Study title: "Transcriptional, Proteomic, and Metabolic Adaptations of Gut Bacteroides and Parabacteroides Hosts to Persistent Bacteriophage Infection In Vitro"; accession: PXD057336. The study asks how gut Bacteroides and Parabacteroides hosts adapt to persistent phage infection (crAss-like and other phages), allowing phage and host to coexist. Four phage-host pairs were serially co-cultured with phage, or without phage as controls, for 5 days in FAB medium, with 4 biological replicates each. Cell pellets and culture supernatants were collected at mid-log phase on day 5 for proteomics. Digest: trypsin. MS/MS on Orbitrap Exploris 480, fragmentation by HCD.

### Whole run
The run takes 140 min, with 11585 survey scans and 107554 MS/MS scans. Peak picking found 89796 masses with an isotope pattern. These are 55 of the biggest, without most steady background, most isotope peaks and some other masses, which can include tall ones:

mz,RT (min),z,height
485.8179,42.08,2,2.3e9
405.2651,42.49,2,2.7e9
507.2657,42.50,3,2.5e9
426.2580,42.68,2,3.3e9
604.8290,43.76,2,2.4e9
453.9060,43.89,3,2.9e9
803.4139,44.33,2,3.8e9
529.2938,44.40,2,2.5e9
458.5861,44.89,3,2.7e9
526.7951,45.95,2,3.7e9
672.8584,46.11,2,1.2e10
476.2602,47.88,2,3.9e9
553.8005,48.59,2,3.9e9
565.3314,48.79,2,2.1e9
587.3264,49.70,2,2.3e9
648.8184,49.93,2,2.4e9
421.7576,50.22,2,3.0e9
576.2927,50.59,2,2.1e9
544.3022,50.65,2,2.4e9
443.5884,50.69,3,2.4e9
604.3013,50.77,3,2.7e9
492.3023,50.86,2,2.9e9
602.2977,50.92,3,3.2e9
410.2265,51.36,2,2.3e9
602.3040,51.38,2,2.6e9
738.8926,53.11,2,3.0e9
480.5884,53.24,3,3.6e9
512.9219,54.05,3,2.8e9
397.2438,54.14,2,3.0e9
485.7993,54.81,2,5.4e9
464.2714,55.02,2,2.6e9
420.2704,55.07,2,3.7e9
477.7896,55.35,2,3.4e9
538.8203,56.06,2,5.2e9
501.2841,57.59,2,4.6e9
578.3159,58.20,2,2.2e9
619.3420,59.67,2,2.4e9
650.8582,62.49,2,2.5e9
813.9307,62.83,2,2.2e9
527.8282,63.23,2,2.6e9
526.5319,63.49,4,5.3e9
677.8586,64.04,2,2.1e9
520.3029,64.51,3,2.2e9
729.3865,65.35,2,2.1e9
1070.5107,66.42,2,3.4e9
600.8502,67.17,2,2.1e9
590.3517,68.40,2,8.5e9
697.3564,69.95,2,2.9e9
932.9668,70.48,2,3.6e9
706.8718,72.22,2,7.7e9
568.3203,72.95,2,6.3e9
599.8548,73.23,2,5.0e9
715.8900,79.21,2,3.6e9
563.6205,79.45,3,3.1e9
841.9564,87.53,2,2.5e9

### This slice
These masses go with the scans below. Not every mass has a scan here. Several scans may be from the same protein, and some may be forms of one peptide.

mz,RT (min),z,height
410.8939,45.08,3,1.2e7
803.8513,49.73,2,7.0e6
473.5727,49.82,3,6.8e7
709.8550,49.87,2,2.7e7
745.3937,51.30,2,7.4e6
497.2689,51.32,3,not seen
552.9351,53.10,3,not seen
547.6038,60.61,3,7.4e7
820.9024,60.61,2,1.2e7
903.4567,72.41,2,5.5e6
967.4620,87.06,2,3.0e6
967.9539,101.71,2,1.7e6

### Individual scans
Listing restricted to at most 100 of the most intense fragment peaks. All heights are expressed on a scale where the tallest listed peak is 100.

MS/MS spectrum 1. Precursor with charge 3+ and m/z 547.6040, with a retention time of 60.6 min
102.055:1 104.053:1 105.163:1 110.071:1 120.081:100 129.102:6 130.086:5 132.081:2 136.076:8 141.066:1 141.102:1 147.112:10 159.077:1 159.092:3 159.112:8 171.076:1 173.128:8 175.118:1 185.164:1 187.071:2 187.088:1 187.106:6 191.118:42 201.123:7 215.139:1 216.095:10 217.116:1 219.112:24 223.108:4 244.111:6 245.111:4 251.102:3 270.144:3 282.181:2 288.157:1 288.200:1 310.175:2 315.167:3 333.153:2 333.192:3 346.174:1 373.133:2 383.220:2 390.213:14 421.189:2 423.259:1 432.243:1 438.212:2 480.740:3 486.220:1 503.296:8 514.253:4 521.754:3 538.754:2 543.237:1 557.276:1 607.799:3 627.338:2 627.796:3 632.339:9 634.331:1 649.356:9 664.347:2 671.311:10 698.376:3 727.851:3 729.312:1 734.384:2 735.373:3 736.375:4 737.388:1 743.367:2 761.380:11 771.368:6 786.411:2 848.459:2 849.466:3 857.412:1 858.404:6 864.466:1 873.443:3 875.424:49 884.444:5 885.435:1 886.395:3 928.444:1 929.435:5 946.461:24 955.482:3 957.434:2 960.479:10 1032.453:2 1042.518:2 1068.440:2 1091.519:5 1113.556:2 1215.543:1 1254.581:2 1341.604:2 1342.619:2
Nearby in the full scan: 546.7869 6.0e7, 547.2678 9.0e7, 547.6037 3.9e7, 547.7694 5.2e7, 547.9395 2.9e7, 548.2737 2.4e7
Rank 1: VSLSYMSSHPELYK [99%]
From: DUF1460 domain-containing protein (DWW10_13775, A0A412Y4Q4, Bacteroides intestinalis)
Fragment annotation: 102.055 immonium E, 104.053 immonium M, 110.071 immonium H, 129.102 y1-H2O+, 130.086 y1-NH3+, 136.076 immonium Y, 147.112 y1+, 159.112 a2+, 187.106 b2+, 282.181 b3-H2O+, 310.175 y2+, 423.259 y3+, 480.740 y8++, 627.796 y10++, 649.356 y5+, 671.311 y11++, 727.851 y12++, 771.368 y13++, 786.411 y6+, 873.443 y7+, 960.479 y8+, 1091.519 y9+, 1254.581 y10+, 1341.604 y11+, 1342.619 y11+ isotope
Probable second peptide in the scan: FANEELGWK [z=2] - 219.112 b2+, 333.153 b3+, 333.192 y2+, 390.213 y3+, 503.296 y4+, 632.339 y5+, 761.380 y6+, 875.424 y7+, 946.461 y8+

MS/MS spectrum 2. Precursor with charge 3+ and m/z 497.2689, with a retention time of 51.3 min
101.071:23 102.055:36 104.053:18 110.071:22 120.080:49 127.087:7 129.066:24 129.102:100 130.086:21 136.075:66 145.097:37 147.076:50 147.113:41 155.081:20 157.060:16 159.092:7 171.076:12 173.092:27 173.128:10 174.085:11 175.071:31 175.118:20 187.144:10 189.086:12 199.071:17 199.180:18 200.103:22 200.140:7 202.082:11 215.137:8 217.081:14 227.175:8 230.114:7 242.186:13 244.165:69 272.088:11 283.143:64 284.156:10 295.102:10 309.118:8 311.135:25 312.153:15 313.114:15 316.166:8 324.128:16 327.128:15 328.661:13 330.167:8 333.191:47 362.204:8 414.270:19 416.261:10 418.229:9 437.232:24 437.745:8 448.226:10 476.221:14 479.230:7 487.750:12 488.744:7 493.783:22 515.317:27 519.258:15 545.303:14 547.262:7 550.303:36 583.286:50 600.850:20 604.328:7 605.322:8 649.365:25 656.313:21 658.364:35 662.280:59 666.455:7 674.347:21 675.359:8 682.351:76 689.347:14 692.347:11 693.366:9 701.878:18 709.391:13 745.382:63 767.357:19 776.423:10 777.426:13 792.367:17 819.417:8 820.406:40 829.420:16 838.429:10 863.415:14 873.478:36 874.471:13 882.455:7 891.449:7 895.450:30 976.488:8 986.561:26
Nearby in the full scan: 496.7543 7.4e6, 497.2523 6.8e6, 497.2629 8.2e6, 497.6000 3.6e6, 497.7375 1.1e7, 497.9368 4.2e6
Rank 1: SSDTILKAEELQR [99%]
From: 8-amino-7-oxononanoate synthase (EAJ06_16610, A0A4Q5HAX9, Bacteroides intestinalis)
Fragment annotation: 101.071 immonium Q, 102.055 immonium E, 147.076 a2+, 157.060 b2-H2O+, 175.071 b2+, 175.118 y1+, 272.088 b3-H2O+, 312.153 DTI-H2O internal, 330.167 DTI internal, 416.261 y3+, 493.783 y8++, 545.303 y4+, 600.850 y10++, 658.364 y11++, 674.347 y5+, 693.366 y12-NH3++, 701.878 y12++, 745.382 y6+, 873.478 y7+, 986.561 y8+

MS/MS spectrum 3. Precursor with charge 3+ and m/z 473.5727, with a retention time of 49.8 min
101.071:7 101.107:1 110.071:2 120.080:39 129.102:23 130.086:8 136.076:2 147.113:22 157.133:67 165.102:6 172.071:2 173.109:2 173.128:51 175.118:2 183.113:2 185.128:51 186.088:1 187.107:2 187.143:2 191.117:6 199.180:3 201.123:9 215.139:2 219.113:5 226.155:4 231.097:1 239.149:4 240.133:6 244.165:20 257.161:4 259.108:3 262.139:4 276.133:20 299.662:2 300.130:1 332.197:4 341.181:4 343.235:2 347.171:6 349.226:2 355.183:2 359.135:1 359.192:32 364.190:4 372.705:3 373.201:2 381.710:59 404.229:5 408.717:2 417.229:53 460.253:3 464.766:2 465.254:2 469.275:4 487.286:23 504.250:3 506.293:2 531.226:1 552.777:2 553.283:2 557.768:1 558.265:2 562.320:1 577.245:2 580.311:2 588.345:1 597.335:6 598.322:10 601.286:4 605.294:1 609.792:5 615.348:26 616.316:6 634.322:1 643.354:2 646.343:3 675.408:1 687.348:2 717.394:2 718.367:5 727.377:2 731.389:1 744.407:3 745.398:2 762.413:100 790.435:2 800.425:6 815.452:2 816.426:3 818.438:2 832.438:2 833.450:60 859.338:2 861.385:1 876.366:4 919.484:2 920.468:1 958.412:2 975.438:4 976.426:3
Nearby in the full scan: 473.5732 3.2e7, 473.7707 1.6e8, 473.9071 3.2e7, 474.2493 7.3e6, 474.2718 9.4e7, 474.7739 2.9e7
Rank 1: SLNGQEFHYVPK [99%]
From: DUF1460 domain-containing protein (DWW10_13775, A0A412Y4Q4, Bacteroides intestinalis)
Fragment annotation: 101.071 immonium Q, 101.107 immonium K, 110.071 immonium H, 120.080 immonium F, 129.102 y1-H2O+, 130.086 y1-NH3+, 136.076 immonium Y, 147.113 y1+, 173.128 a2+, 183.113 b2-H2O+, 201.123 b2+, 226.155 y2-H2O+, 244.165 y2+, 343.235 y3+, 506.293 y4+, 552.777 y9++, 553.283 y9++ isotope, 601.286 y10-NH3++, 609.792 y10++, 643.354 y5+, 790.435 y6+, 919.484 y7+

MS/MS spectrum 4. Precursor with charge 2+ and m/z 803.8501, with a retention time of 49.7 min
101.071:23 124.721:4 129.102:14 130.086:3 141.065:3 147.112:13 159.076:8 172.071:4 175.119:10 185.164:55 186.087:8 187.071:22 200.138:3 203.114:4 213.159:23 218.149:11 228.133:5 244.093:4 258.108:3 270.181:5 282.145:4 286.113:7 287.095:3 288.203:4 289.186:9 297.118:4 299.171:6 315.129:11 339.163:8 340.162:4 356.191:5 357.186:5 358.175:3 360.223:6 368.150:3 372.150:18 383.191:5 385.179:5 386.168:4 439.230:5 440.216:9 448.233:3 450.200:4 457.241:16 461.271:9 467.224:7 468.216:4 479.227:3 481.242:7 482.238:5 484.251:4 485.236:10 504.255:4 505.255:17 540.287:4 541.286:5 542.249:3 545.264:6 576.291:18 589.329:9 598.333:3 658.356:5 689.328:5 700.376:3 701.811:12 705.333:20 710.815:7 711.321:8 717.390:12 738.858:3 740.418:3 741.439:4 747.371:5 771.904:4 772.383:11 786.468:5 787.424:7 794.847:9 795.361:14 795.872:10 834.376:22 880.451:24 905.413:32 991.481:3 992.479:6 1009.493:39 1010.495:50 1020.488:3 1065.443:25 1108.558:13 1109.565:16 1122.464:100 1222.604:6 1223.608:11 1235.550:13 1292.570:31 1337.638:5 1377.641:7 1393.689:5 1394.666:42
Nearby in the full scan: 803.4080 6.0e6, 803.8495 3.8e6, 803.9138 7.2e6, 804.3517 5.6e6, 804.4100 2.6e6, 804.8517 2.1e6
Rank 1: GEQGLGC[+57.0215]AEEAGC[+57.0215]IR [99%]
From: 8-amino-7-oxononanoate synthase (EAJ06_16610, A0A4Q5HAX9, Bacteroides intestinalis)
Fragment annotation: 101.071 immonium Q, 159.076 a2+, 175.119 y1+, 187.071 b2+, 228.133 GLG internal, 258.108 EAG internal, 288.203 y2+, 297.118 b3-H2O+, 299.171 QGL internal, 315.129 b3+, 356.191 QGLG internal, 372.150 b4+, 448.233 y3+, 457.241 a5+, 467.224 b5-H2O+, 485.236 b5+, 505.255 y4+, 576.291 y5+, 701.811 y13-H2O++, 705.333 y6+, 710.815 y13++, 711.321 y13++ isotope, 794.847 p-H2O++, 834.376 y7+, 905.413 y8+, 1065.443 y9+, 1122.464 y10+, 1235.550 y11+, 1292.570 y12+
Probable second peptide in the scan: IVGNNVEYQQTAAAK [z=2] - 147.112 y1+, 213.159 b2+, 218.149 y2+, 270.181 b3+, 289.186 y3+, 360.223 y4+, 461.271 y5+, 589.329 y6+, 717.390 y7+, 880.451 y8+, 1009.493 y9+, 1108.558 y10+, 1222.604 y11+

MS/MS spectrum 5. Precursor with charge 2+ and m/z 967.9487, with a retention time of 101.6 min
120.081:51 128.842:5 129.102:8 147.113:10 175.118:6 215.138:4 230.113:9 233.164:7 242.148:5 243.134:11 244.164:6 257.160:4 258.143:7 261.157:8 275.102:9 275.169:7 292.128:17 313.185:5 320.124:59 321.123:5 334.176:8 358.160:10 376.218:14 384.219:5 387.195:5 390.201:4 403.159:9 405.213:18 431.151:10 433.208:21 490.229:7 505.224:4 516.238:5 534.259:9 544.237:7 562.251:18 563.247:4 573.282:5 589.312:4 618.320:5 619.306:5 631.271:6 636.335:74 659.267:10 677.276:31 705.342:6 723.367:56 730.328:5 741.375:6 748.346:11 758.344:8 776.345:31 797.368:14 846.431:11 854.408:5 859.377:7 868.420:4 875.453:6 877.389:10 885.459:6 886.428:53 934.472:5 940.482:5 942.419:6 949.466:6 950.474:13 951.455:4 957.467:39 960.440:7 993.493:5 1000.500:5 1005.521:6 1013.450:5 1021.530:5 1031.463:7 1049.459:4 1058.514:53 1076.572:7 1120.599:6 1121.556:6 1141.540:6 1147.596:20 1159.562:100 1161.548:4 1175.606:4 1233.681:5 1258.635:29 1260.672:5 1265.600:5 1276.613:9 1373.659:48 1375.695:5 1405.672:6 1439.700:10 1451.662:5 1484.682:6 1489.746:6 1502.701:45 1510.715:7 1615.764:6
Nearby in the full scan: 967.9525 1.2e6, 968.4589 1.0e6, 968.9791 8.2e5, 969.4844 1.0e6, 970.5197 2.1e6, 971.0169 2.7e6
Rank 1: N[+0.9840]GFLEDVTTAYSPYTQK [99%]
From: DUF1460 domain-containing protein (DWW10_13775, A0A412Y4Q4, Bacteroides intestinalis)
Fragment annotation: 120.081 immonium F, 129.102 y1-H2O+, 147.113 y1+, 215.138 LE-CO internal, 230.113 TQ internal, 233.164 FL-CO internal, 243.134 LE internal, 257.160 y2-H2O+, 258.143 y2-NH3+, 261.157 FL internal, 275.169 y2+, 292.128 a3+, 320.124 b3+, 358.160 LED internal, 376.218 y3+, 390.201 FLE internal, 405.213 a4+, 433.208 b4+, 490.229 PYTQ internal, 534.259 a5+, 544.237 b5-H2O+, 562.251 b5+, 618.320 y5-H2O+, 619.306 y5-NH3+, 636.335 y5+, 659.267 b6-H2O+, 677.276 b6+, 723.367 y6+, 748.346 a7+, 776.345 b7+, 859.377 b8-H2O+, 868.420 y7-H2O+, 877.389 b8+, 886.428 y7+, 957.467 y8+, 1031.463 b10-H2O+, 1058.514 y9+, 1159.562 y10+, 1258.635 y11+, 1373.659 y12+, 1484.682 y13-H2O+, 1502.701 y13+

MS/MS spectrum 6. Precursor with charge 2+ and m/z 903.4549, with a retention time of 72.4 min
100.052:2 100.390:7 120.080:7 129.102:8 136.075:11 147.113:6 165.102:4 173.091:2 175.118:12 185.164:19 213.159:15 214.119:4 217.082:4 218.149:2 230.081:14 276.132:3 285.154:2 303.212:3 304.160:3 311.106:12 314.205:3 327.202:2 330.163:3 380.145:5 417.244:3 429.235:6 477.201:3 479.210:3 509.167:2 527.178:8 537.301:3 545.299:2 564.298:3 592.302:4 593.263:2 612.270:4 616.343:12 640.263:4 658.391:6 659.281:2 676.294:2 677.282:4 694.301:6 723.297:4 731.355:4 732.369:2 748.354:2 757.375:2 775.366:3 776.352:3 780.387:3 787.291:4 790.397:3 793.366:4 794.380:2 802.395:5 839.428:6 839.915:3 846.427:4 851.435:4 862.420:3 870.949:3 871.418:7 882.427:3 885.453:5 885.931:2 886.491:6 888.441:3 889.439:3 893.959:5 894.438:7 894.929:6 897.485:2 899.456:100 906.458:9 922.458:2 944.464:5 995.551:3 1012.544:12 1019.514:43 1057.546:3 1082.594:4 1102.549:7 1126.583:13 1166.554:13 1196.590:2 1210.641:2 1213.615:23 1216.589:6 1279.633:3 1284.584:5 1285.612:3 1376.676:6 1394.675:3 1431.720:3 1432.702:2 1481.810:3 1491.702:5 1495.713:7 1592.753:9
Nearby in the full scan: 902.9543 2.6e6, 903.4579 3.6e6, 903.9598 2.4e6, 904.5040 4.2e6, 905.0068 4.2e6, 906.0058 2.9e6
Rank 1: VITDYSNLPADAQLER via the M+1 peak [90%]
Fragment annotation: 136.075 immonium Y, 175.118 y1+, 185.164 a2+, 213.159 b2+, 217.082 TD internal, 304.160 y2+, 314.205 b3+, 330.163 ITD internal, 380.145 TDY internal, 417.244 y3+, 429.235 b4+, 545.299 y4+, 564.298 a5+, 592.302 b5+, 616.343 y5+, 731.355 y6+, 775.366 b7-H2O+, 776.352 b7-NH3+, 793.366 b7+, 802.395 y7+, 882.427 y8-NH3+, 888.441 b8-H2O+, 889.439 b8-NH3+, 893.959 p-H2O++, 894.438 p-NH3++, 899.456 y8+, 906.458 b8+, 1012.544 y9+, 1126.583 y10+, 1196.590 y11-NH3+, 1213.615 y11+, 1376.676 y12+, 1491.702 y13+, 1592.753 y14+

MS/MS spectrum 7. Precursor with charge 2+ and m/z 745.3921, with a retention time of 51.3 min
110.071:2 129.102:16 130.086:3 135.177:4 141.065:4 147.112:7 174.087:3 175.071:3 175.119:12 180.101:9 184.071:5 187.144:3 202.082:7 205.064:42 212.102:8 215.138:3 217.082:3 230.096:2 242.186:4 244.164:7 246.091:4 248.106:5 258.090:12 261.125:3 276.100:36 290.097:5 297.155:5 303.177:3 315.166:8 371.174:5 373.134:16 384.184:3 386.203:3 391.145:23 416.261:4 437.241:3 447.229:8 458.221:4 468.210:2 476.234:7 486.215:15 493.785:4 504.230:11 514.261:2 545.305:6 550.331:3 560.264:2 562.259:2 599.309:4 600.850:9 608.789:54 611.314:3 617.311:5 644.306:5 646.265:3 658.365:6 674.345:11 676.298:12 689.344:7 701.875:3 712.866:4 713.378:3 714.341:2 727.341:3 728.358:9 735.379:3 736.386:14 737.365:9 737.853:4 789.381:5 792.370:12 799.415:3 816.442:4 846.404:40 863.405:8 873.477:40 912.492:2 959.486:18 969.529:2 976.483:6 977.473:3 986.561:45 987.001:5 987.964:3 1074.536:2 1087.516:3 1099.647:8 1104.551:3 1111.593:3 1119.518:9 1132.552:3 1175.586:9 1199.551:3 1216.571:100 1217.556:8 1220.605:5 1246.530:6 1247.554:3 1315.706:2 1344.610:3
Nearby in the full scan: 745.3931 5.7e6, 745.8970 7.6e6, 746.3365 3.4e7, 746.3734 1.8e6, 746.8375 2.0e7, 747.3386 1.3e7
The same neutral mass as scan 2, at another charge and at about the same time. Shared peaks include that scan's y4+, y5+, y7+, y8+, y8++, y10++, y11++ and y12++.
Rank 1: SSDTILKAEELQR [99%]
From: 8-amino-7-oxononanoate synthase (EAJ06_16610, A0A4Q5HAX9, Bacteroides intestinalis)
Fragment annotation: 175.071 b2+, 175.119 y1+, 290.097 b3+, 303.177 y2+, 373.134 b4-H2O+, 391.145 b4+, 416.261 y3+, 437.241 y7++, 458.221 KAEE internal, 476.234 a5+, 486.215 b5-H2O+, 493.785 y8++, 504.230 b5+, 545.305 y4+, 550.331 y9++, 599.309 b6-H2O+, 600.850 y10++, 617.311 b6+, 658.365 y11++, 674.345 y5+, 701.875 y12++, 728.358 y6-NH3+, 736.386 p-H2O++, 799.415 b8-NH3+, 816.442 b8+, 873.477 y7+, 969.529 y8-NH3+, 986.561 y8+, 1074.536 b10+, 1099.647 y9+, 1315.706 y11+
Probable second peptide in the scan: M[+15.9949]GAPC[+57.0215]IGINDSGGAR [z=2] - 205.064 b2+, 276.100 b3+, 447.229 y5+, 562.259 y6+, 646.265 b6+, 676.298 y7+, 789.381 y8+, 846.404 y9+, 959.486 y10+, 1119.518 y11+, 1216.571 y12+

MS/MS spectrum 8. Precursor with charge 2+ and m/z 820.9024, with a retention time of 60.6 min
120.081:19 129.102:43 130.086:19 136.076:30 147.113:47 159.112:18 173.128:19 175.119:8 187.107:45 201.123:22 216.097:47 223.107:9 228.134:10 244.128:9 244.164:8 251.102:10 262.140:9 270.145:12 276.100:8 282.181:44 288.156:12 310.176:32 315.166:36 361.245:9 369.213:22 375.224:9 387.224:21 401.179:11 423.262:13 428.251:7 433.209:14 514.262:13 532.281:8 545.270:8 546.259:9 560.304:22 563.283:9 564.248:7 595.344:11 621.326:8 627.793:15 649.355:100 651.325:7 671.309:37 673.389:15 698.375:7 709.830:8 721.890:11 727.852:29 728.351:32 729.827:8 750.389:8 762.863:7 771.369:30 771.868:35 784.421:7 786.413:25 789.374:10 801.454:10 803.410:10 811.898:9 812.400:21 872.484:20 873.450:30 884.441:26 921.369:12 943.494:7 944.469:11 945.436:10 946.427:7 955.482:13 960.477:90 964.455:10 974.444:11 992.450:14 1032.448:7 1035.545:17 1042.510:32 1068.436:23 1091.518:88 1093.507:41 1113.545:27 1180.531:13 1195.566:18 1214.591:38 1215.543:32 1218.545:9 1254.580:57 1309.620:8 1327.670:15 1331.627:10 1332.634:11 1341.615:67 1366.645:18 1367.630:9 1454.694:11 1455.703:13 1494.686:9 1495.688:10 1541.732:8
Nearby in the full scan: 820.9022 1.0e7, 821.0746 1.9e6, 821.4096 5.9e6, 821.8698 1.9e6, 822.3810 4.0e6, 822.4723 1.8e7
The same neutral mass as scan 1, in a different charge state and at about the same time. Recurring here: scan 1's y8+, y9+, y10+, y10++, y11+, y11++, y12++ and y13++.
Rank 1: VSLSYMSSHPELYK [99%]
From: DUF1460 domain-containing protein (DWW10_13775, A0A412Y4Q4, Bacteroides intestinalis)
Fragment annotation: 129.102 y1-H2O+, 130.086 y1-NH3+, 136.076 immonium Y, 147.113 y1+, 159.112 a2+, 173.128 SL-CO internal, 187.107 b2+, 201.123 SL internal, 223.107 SY-CO internal, 251.102 SY internal, 270.145 SLS-H2O internal, 282.181 b3-H2O+, 288.156 SLS internal, 310.176 y2+, 369.213 b4-H2O+, 387.224 b4+, 423.262 y3+, 532.281 b5-H2O+, 546.259 y9++, 627.793 y10++, 649.355 y5+, 671.309 y11++, 727.852 y12++, 728.351 y12++ isotope, 771.369 y13++, 771.868 y13++ isotope, 786.413 y6+, 811.898 p-H2O++, 873.450 y7+, 960.477 y8+, 964.455 a9+, 974.444 b9-H2O+, 992.450 b9+, 1091.518 y9+, 1218.545 b11+, 1254.580 y10+, 1331.627 b12+, 1332.634 b12+ isotope, 1341.615 y11+, 1454.694 y12+, 1455.703 y12+ isotope, 1494.686 b13+, 1495.688 b13+ isotope, 1541.732 y13+
Probable second peptide in the scan: TNVLTASAGEAIMAHR [z=2] - 175.119 y1+, 216.097 b2+, 315.166 b3+, 428.251 b4+, 698.375 y6+, 884.441 y8+, 944.469 b10+, 955.482 y9+, 1042.510 y10+, 1113.545 y11+, 1214.591 y12+, 1327.670 y13+

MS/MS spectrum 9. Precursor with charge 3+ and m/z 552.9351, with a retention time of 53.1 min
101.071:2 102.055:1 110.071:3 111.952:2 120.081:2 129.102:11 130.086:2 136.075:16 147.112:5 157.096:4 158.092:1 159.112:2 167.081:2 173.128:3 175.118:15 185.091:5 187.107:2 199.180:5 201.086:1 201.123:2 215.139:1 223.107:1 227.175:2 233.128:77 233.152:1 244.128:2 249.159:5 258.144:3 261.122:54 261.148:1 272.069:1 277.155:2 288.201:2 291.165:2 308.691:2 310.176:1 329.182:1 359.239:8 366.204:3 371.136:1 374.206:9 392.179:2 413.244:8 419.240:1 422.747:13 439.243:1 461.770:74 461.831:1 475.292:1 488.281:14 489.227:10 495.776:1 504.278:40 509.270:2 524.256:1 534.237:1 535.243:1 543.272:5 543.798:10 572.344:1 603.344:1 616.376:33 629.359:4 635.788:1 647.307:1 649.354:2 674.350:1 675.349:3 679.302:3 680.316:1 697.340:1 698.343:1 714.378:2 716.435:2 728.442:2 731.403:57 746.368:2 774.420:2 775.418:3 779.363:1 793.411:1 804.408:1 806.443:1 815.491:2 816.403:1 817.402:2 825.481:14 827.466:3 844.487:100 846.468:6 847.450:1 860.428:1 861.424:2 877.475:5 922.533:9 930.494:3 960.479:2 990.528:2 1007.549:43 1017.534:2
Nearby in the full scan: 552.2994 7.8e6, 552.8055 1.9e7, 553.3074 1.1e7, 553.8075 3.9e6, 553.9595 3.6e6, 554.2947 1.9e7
Relative to scan 8, this peptide measures about 15.99 Da heavier. Shared peaks include scan 8's b2+, y1+, y2+, y5+ and y8+. Shifted by that mass, divided by the ion's charge: scan 8's y10++ to 635.788, y11++ to 679.302, y13++ to 779.363.
Rank 1: VSLSYM[+15.9949]SSHPELYK [90%]
From: DUF1460 domain-containing protein (DWW10_13775, A0A412Y4Q4, Bacteroides intestinalis)
Fragment annotation: 102.055 immonium E, 110.071 immonium H, 129.102 y1-H2O+, 130.086 y1-NH3+, 136.075 immonium Y, 147.112 y1+, 159.112 a2+, 187.107 b2+, 310.176 y2+, 635.788 y10++, 647.307 y11-CH4SO++, 649.354 y5+, 679.302 y11++, 779.363 y13++, 960.479 y8+

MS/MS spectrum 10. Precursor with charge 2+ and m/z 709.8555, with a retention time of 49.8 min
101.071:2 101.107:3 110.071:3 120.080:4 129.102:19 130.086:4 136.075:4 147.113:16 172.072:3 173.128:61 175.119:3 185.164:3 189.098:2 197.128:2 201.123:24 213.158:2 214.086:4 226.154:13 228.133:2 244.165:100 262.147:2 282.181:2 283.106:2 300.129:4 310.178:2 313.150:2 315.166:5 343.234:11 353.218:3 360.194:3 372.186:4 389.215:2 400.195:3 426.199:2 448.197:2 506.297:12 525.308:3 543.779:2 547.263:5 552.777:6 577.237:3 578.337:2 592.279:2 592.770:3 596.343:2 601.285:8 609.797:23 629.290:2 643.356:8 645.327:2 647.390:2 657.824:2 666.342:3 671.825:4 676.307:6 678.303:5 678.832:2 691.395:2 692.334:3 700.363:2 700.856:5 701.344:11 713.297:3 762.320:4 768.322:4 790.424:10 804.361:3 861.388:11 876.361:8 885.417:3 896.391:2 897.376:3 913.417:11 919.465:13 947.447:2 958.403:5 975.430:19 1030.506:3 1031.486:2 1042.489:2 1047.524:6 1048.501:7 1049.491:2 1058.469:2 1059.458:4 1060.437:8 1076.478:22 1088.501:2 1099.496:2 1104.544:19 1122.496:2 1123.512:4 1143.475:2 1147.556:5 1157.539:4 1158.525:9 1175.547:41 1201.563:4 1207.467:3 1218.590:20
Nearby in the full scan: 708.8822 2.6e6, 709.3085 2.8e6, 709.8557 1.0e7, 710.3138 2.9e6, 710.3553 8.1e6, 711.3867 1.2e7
The same neutral mass as scan 3, at another charge and at about the same time. Shared peaks include that scan's y2+, y3+, y4+, y5+, y6+, y7+, y9++ and y10++.
Rank 1: SLNGQEFHYVPK [99%]
From: DUF1460 domain-containing protein (DWW10_13775, A0A412Y4Q4, Bacteroides intestinalis)
Fragment annotation: 101.071 immonium Q, 101.107 immonium K, 110.071 immonium H, 120.080 immonium F, 129.102 y1-H2O+, 130.086 y1-NH3+, 136.075 immonium Y, 147.113 y1+, 172.072 NG internal, 173.128 a2+, 197.128 VP internal, 201.123 b2+, 226.154 y2-H2O+, 228.133 LN internal, 244.165 y2+, 300.129 NGQ internal, 315.166 b3+, 343.234 y3+, 360.194 YVP internal, 372.186 b4+, 400.195 HYV internal, 448.197 FHY internal, 506.297 y4+, 547.263 FHYV internal, 552.777 y9++, 577.237 EFHY internal, 601.285 y10-NH3++, 609.797 y10++, 629.290 b6+, 643.356 y5+, 657.824 y11-NH3++, 666.342 y11++, 700.856 p-H2O++, 701.344 p-NH3++, 790.424 y6+, 885.417 a8+, 896.391 b8-NH3+, 913.417 b8+, 919.465 y7+, 1030.506 y8-NH3+, 1047.524 y8+, 1058.469 b9-H2O+, 1059.458 b9-NH3+, 1076.478 b9+, 1104.544 y9+, 1147.556 a10+, 1157.539 b10-H2O+, 1158.525 b10-NH3+, 1175.547 b10+, 1201.563 y10-NH3+, 1218.590 y10+

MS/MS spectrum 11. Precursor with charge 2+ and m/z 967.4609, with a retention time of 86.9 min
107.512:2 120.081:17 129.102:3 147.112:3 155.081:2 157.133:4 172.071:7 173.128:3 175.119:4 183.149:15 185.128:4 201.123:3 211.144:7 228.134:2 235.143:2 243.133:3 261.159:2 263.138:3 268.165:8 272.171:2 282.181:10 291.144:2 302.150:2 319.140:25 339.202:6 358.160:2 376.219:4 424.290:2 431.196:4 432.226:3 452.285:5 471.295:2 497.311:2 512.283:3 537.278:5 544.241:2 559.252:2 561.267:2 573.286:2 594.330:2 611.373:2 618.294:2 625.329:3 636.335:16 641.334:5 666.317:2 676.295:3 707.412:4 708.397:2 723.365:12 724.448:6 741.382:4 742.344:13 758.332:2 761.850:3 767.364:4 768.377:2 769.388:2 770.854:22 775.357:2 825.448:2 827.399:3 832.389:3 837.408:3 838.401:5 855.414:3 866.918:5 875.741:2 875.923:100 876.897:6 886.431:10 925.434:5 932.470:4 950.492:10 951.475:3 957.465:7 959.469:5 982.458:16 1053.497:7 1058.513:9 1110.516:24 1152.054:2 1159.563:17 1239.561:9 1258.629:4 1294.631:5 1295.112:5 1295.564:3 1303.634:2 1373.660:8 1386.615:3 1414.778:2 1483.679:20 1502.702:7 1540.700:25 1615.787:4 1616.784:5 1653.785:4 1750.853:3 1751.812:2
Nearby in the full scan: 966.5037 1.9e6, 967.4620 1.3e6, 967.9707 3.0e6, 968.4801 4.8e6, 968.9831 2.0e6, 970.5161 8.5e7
Relative to scan 5, the neutral mass is about 0.98 Da lighter. The peaks in common include that scan's y6+, y7+, y8+, y9+, y10+, y11+, y12+ and y13+. Moved by the same mass: scan 5's b3+ to 319.140, b4+ to 432.226, b5+ to 561.267, b6+ to 676.295, b7+ to 775.357.
Rank 1: NGFLEDVTTAYSPYTQK [99%]
From: DUF1460 domain-containing protein (DWW10_13775, A0A412Y4Q4, Bacteroides intestinalis)
Fragment annotation: 120.081 immonium F, 129.102 y1-H2O+, 147.112 y1+, 172.071 b2+, 291.144 a3+, 319.140 b3+, 358.160 LED internal, 376.219 y3+, 432.226 b4+, 544.241 b5-NH3+, 561.267 b5+, 636.335 y5+, 676.295 b6+, 723.365 y6+, 758.332 b7-NH3+, 775.357 b7+, 886.431 y7+, 957.465 y8+, 1058.513 y9+, 1159.563 y10+, 1258.629 y11+, 1373.660 y12+, 1502.702 y13+, 1540.700 b14-H2O+, 1615.787 y14+, 1616.784 y14+ isotope
Probable second peptide in the scan: ALPIGPFEGAGSATESFQR [z=2] - 175.119 y1+, 185.128 b2+, 282.181 b3+, 452.285 b5+, 537.278 y4+, 666.317 y5+, 767.364 y6+, 825.448 b8+, 838.401 y7+, 925.434 y8+, 982.458 y9+, 1053.497 y10+, 1110.516 y11+, 1239.561 y12+, 1483.679 y14+, 1653.785 y16+

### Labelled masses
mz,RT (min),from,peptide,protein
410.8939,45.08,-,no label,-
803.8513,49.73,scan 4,GEQGLGC[+57.0215]AEEAGC[+57.0215]IR,8-amino-7-oxononanoate synthase (A0A4Q5HAX9)
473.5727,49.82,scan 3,SLNGQEFHYVPK,DUF1460 domain-containing protein (A0A412Y4Q4)
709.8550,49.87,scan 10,SLNGQEFHYVPK,DUF1460 domain-containing protein (A0A412Y4Q4)
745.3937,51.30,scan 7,SSDTILKAEELQR,8-amino-7-oxononanoate synthase (A0A4Q5HAX9)
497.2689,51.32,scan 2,SSDTILKAEELQR,8-amino-7-oxononanoate synthase (A0A4Q5HAX9)
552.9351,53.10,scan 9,VSLSYM[+15.9949]SSHPELYK,DUF1460 domain-containing protein (A0A412Y4Q4)
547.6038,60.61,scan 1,VSLSYMSSHPELYK,DUF1460 domain-containing protein (A0A412Y4Q4)
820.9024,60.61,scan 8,VSLSYMSSHPELYK,DUF1460 domain-containing protein (A0A412Y4Q4)
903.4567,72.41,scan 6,VITDYSNLPADAQLER via the M+1 peak,-
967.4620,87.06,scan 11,NGFLEDVTTAYSPYTQK,DUF1460 domain-containing protein (A0A412Y4Q4)
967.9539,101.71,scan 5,N[+0.9840]GFLEDVTTAYSPYTQK,DUF1460 domain-containing protein (A0A412Y4Q4)

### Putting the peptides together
- Scans 1, 3, 5, 8, 9, 10 and 11: 3 peptides of DUF1460 domain-containing protein (DWW10_13775, A0A412Y4Q4, Bacteroides intestinalis). These scans cover residues 122-152 and 170-181 of its 261 residues.
- Scans 2, 4 and 7: 2 peptides of 8-amino-7-oxononanoate synthase (EAJ06_16610, A0A4Q5HAX9, Bacteroides intestinalis). These scans cover residues 217-231 and 331-343 of its 384 residues.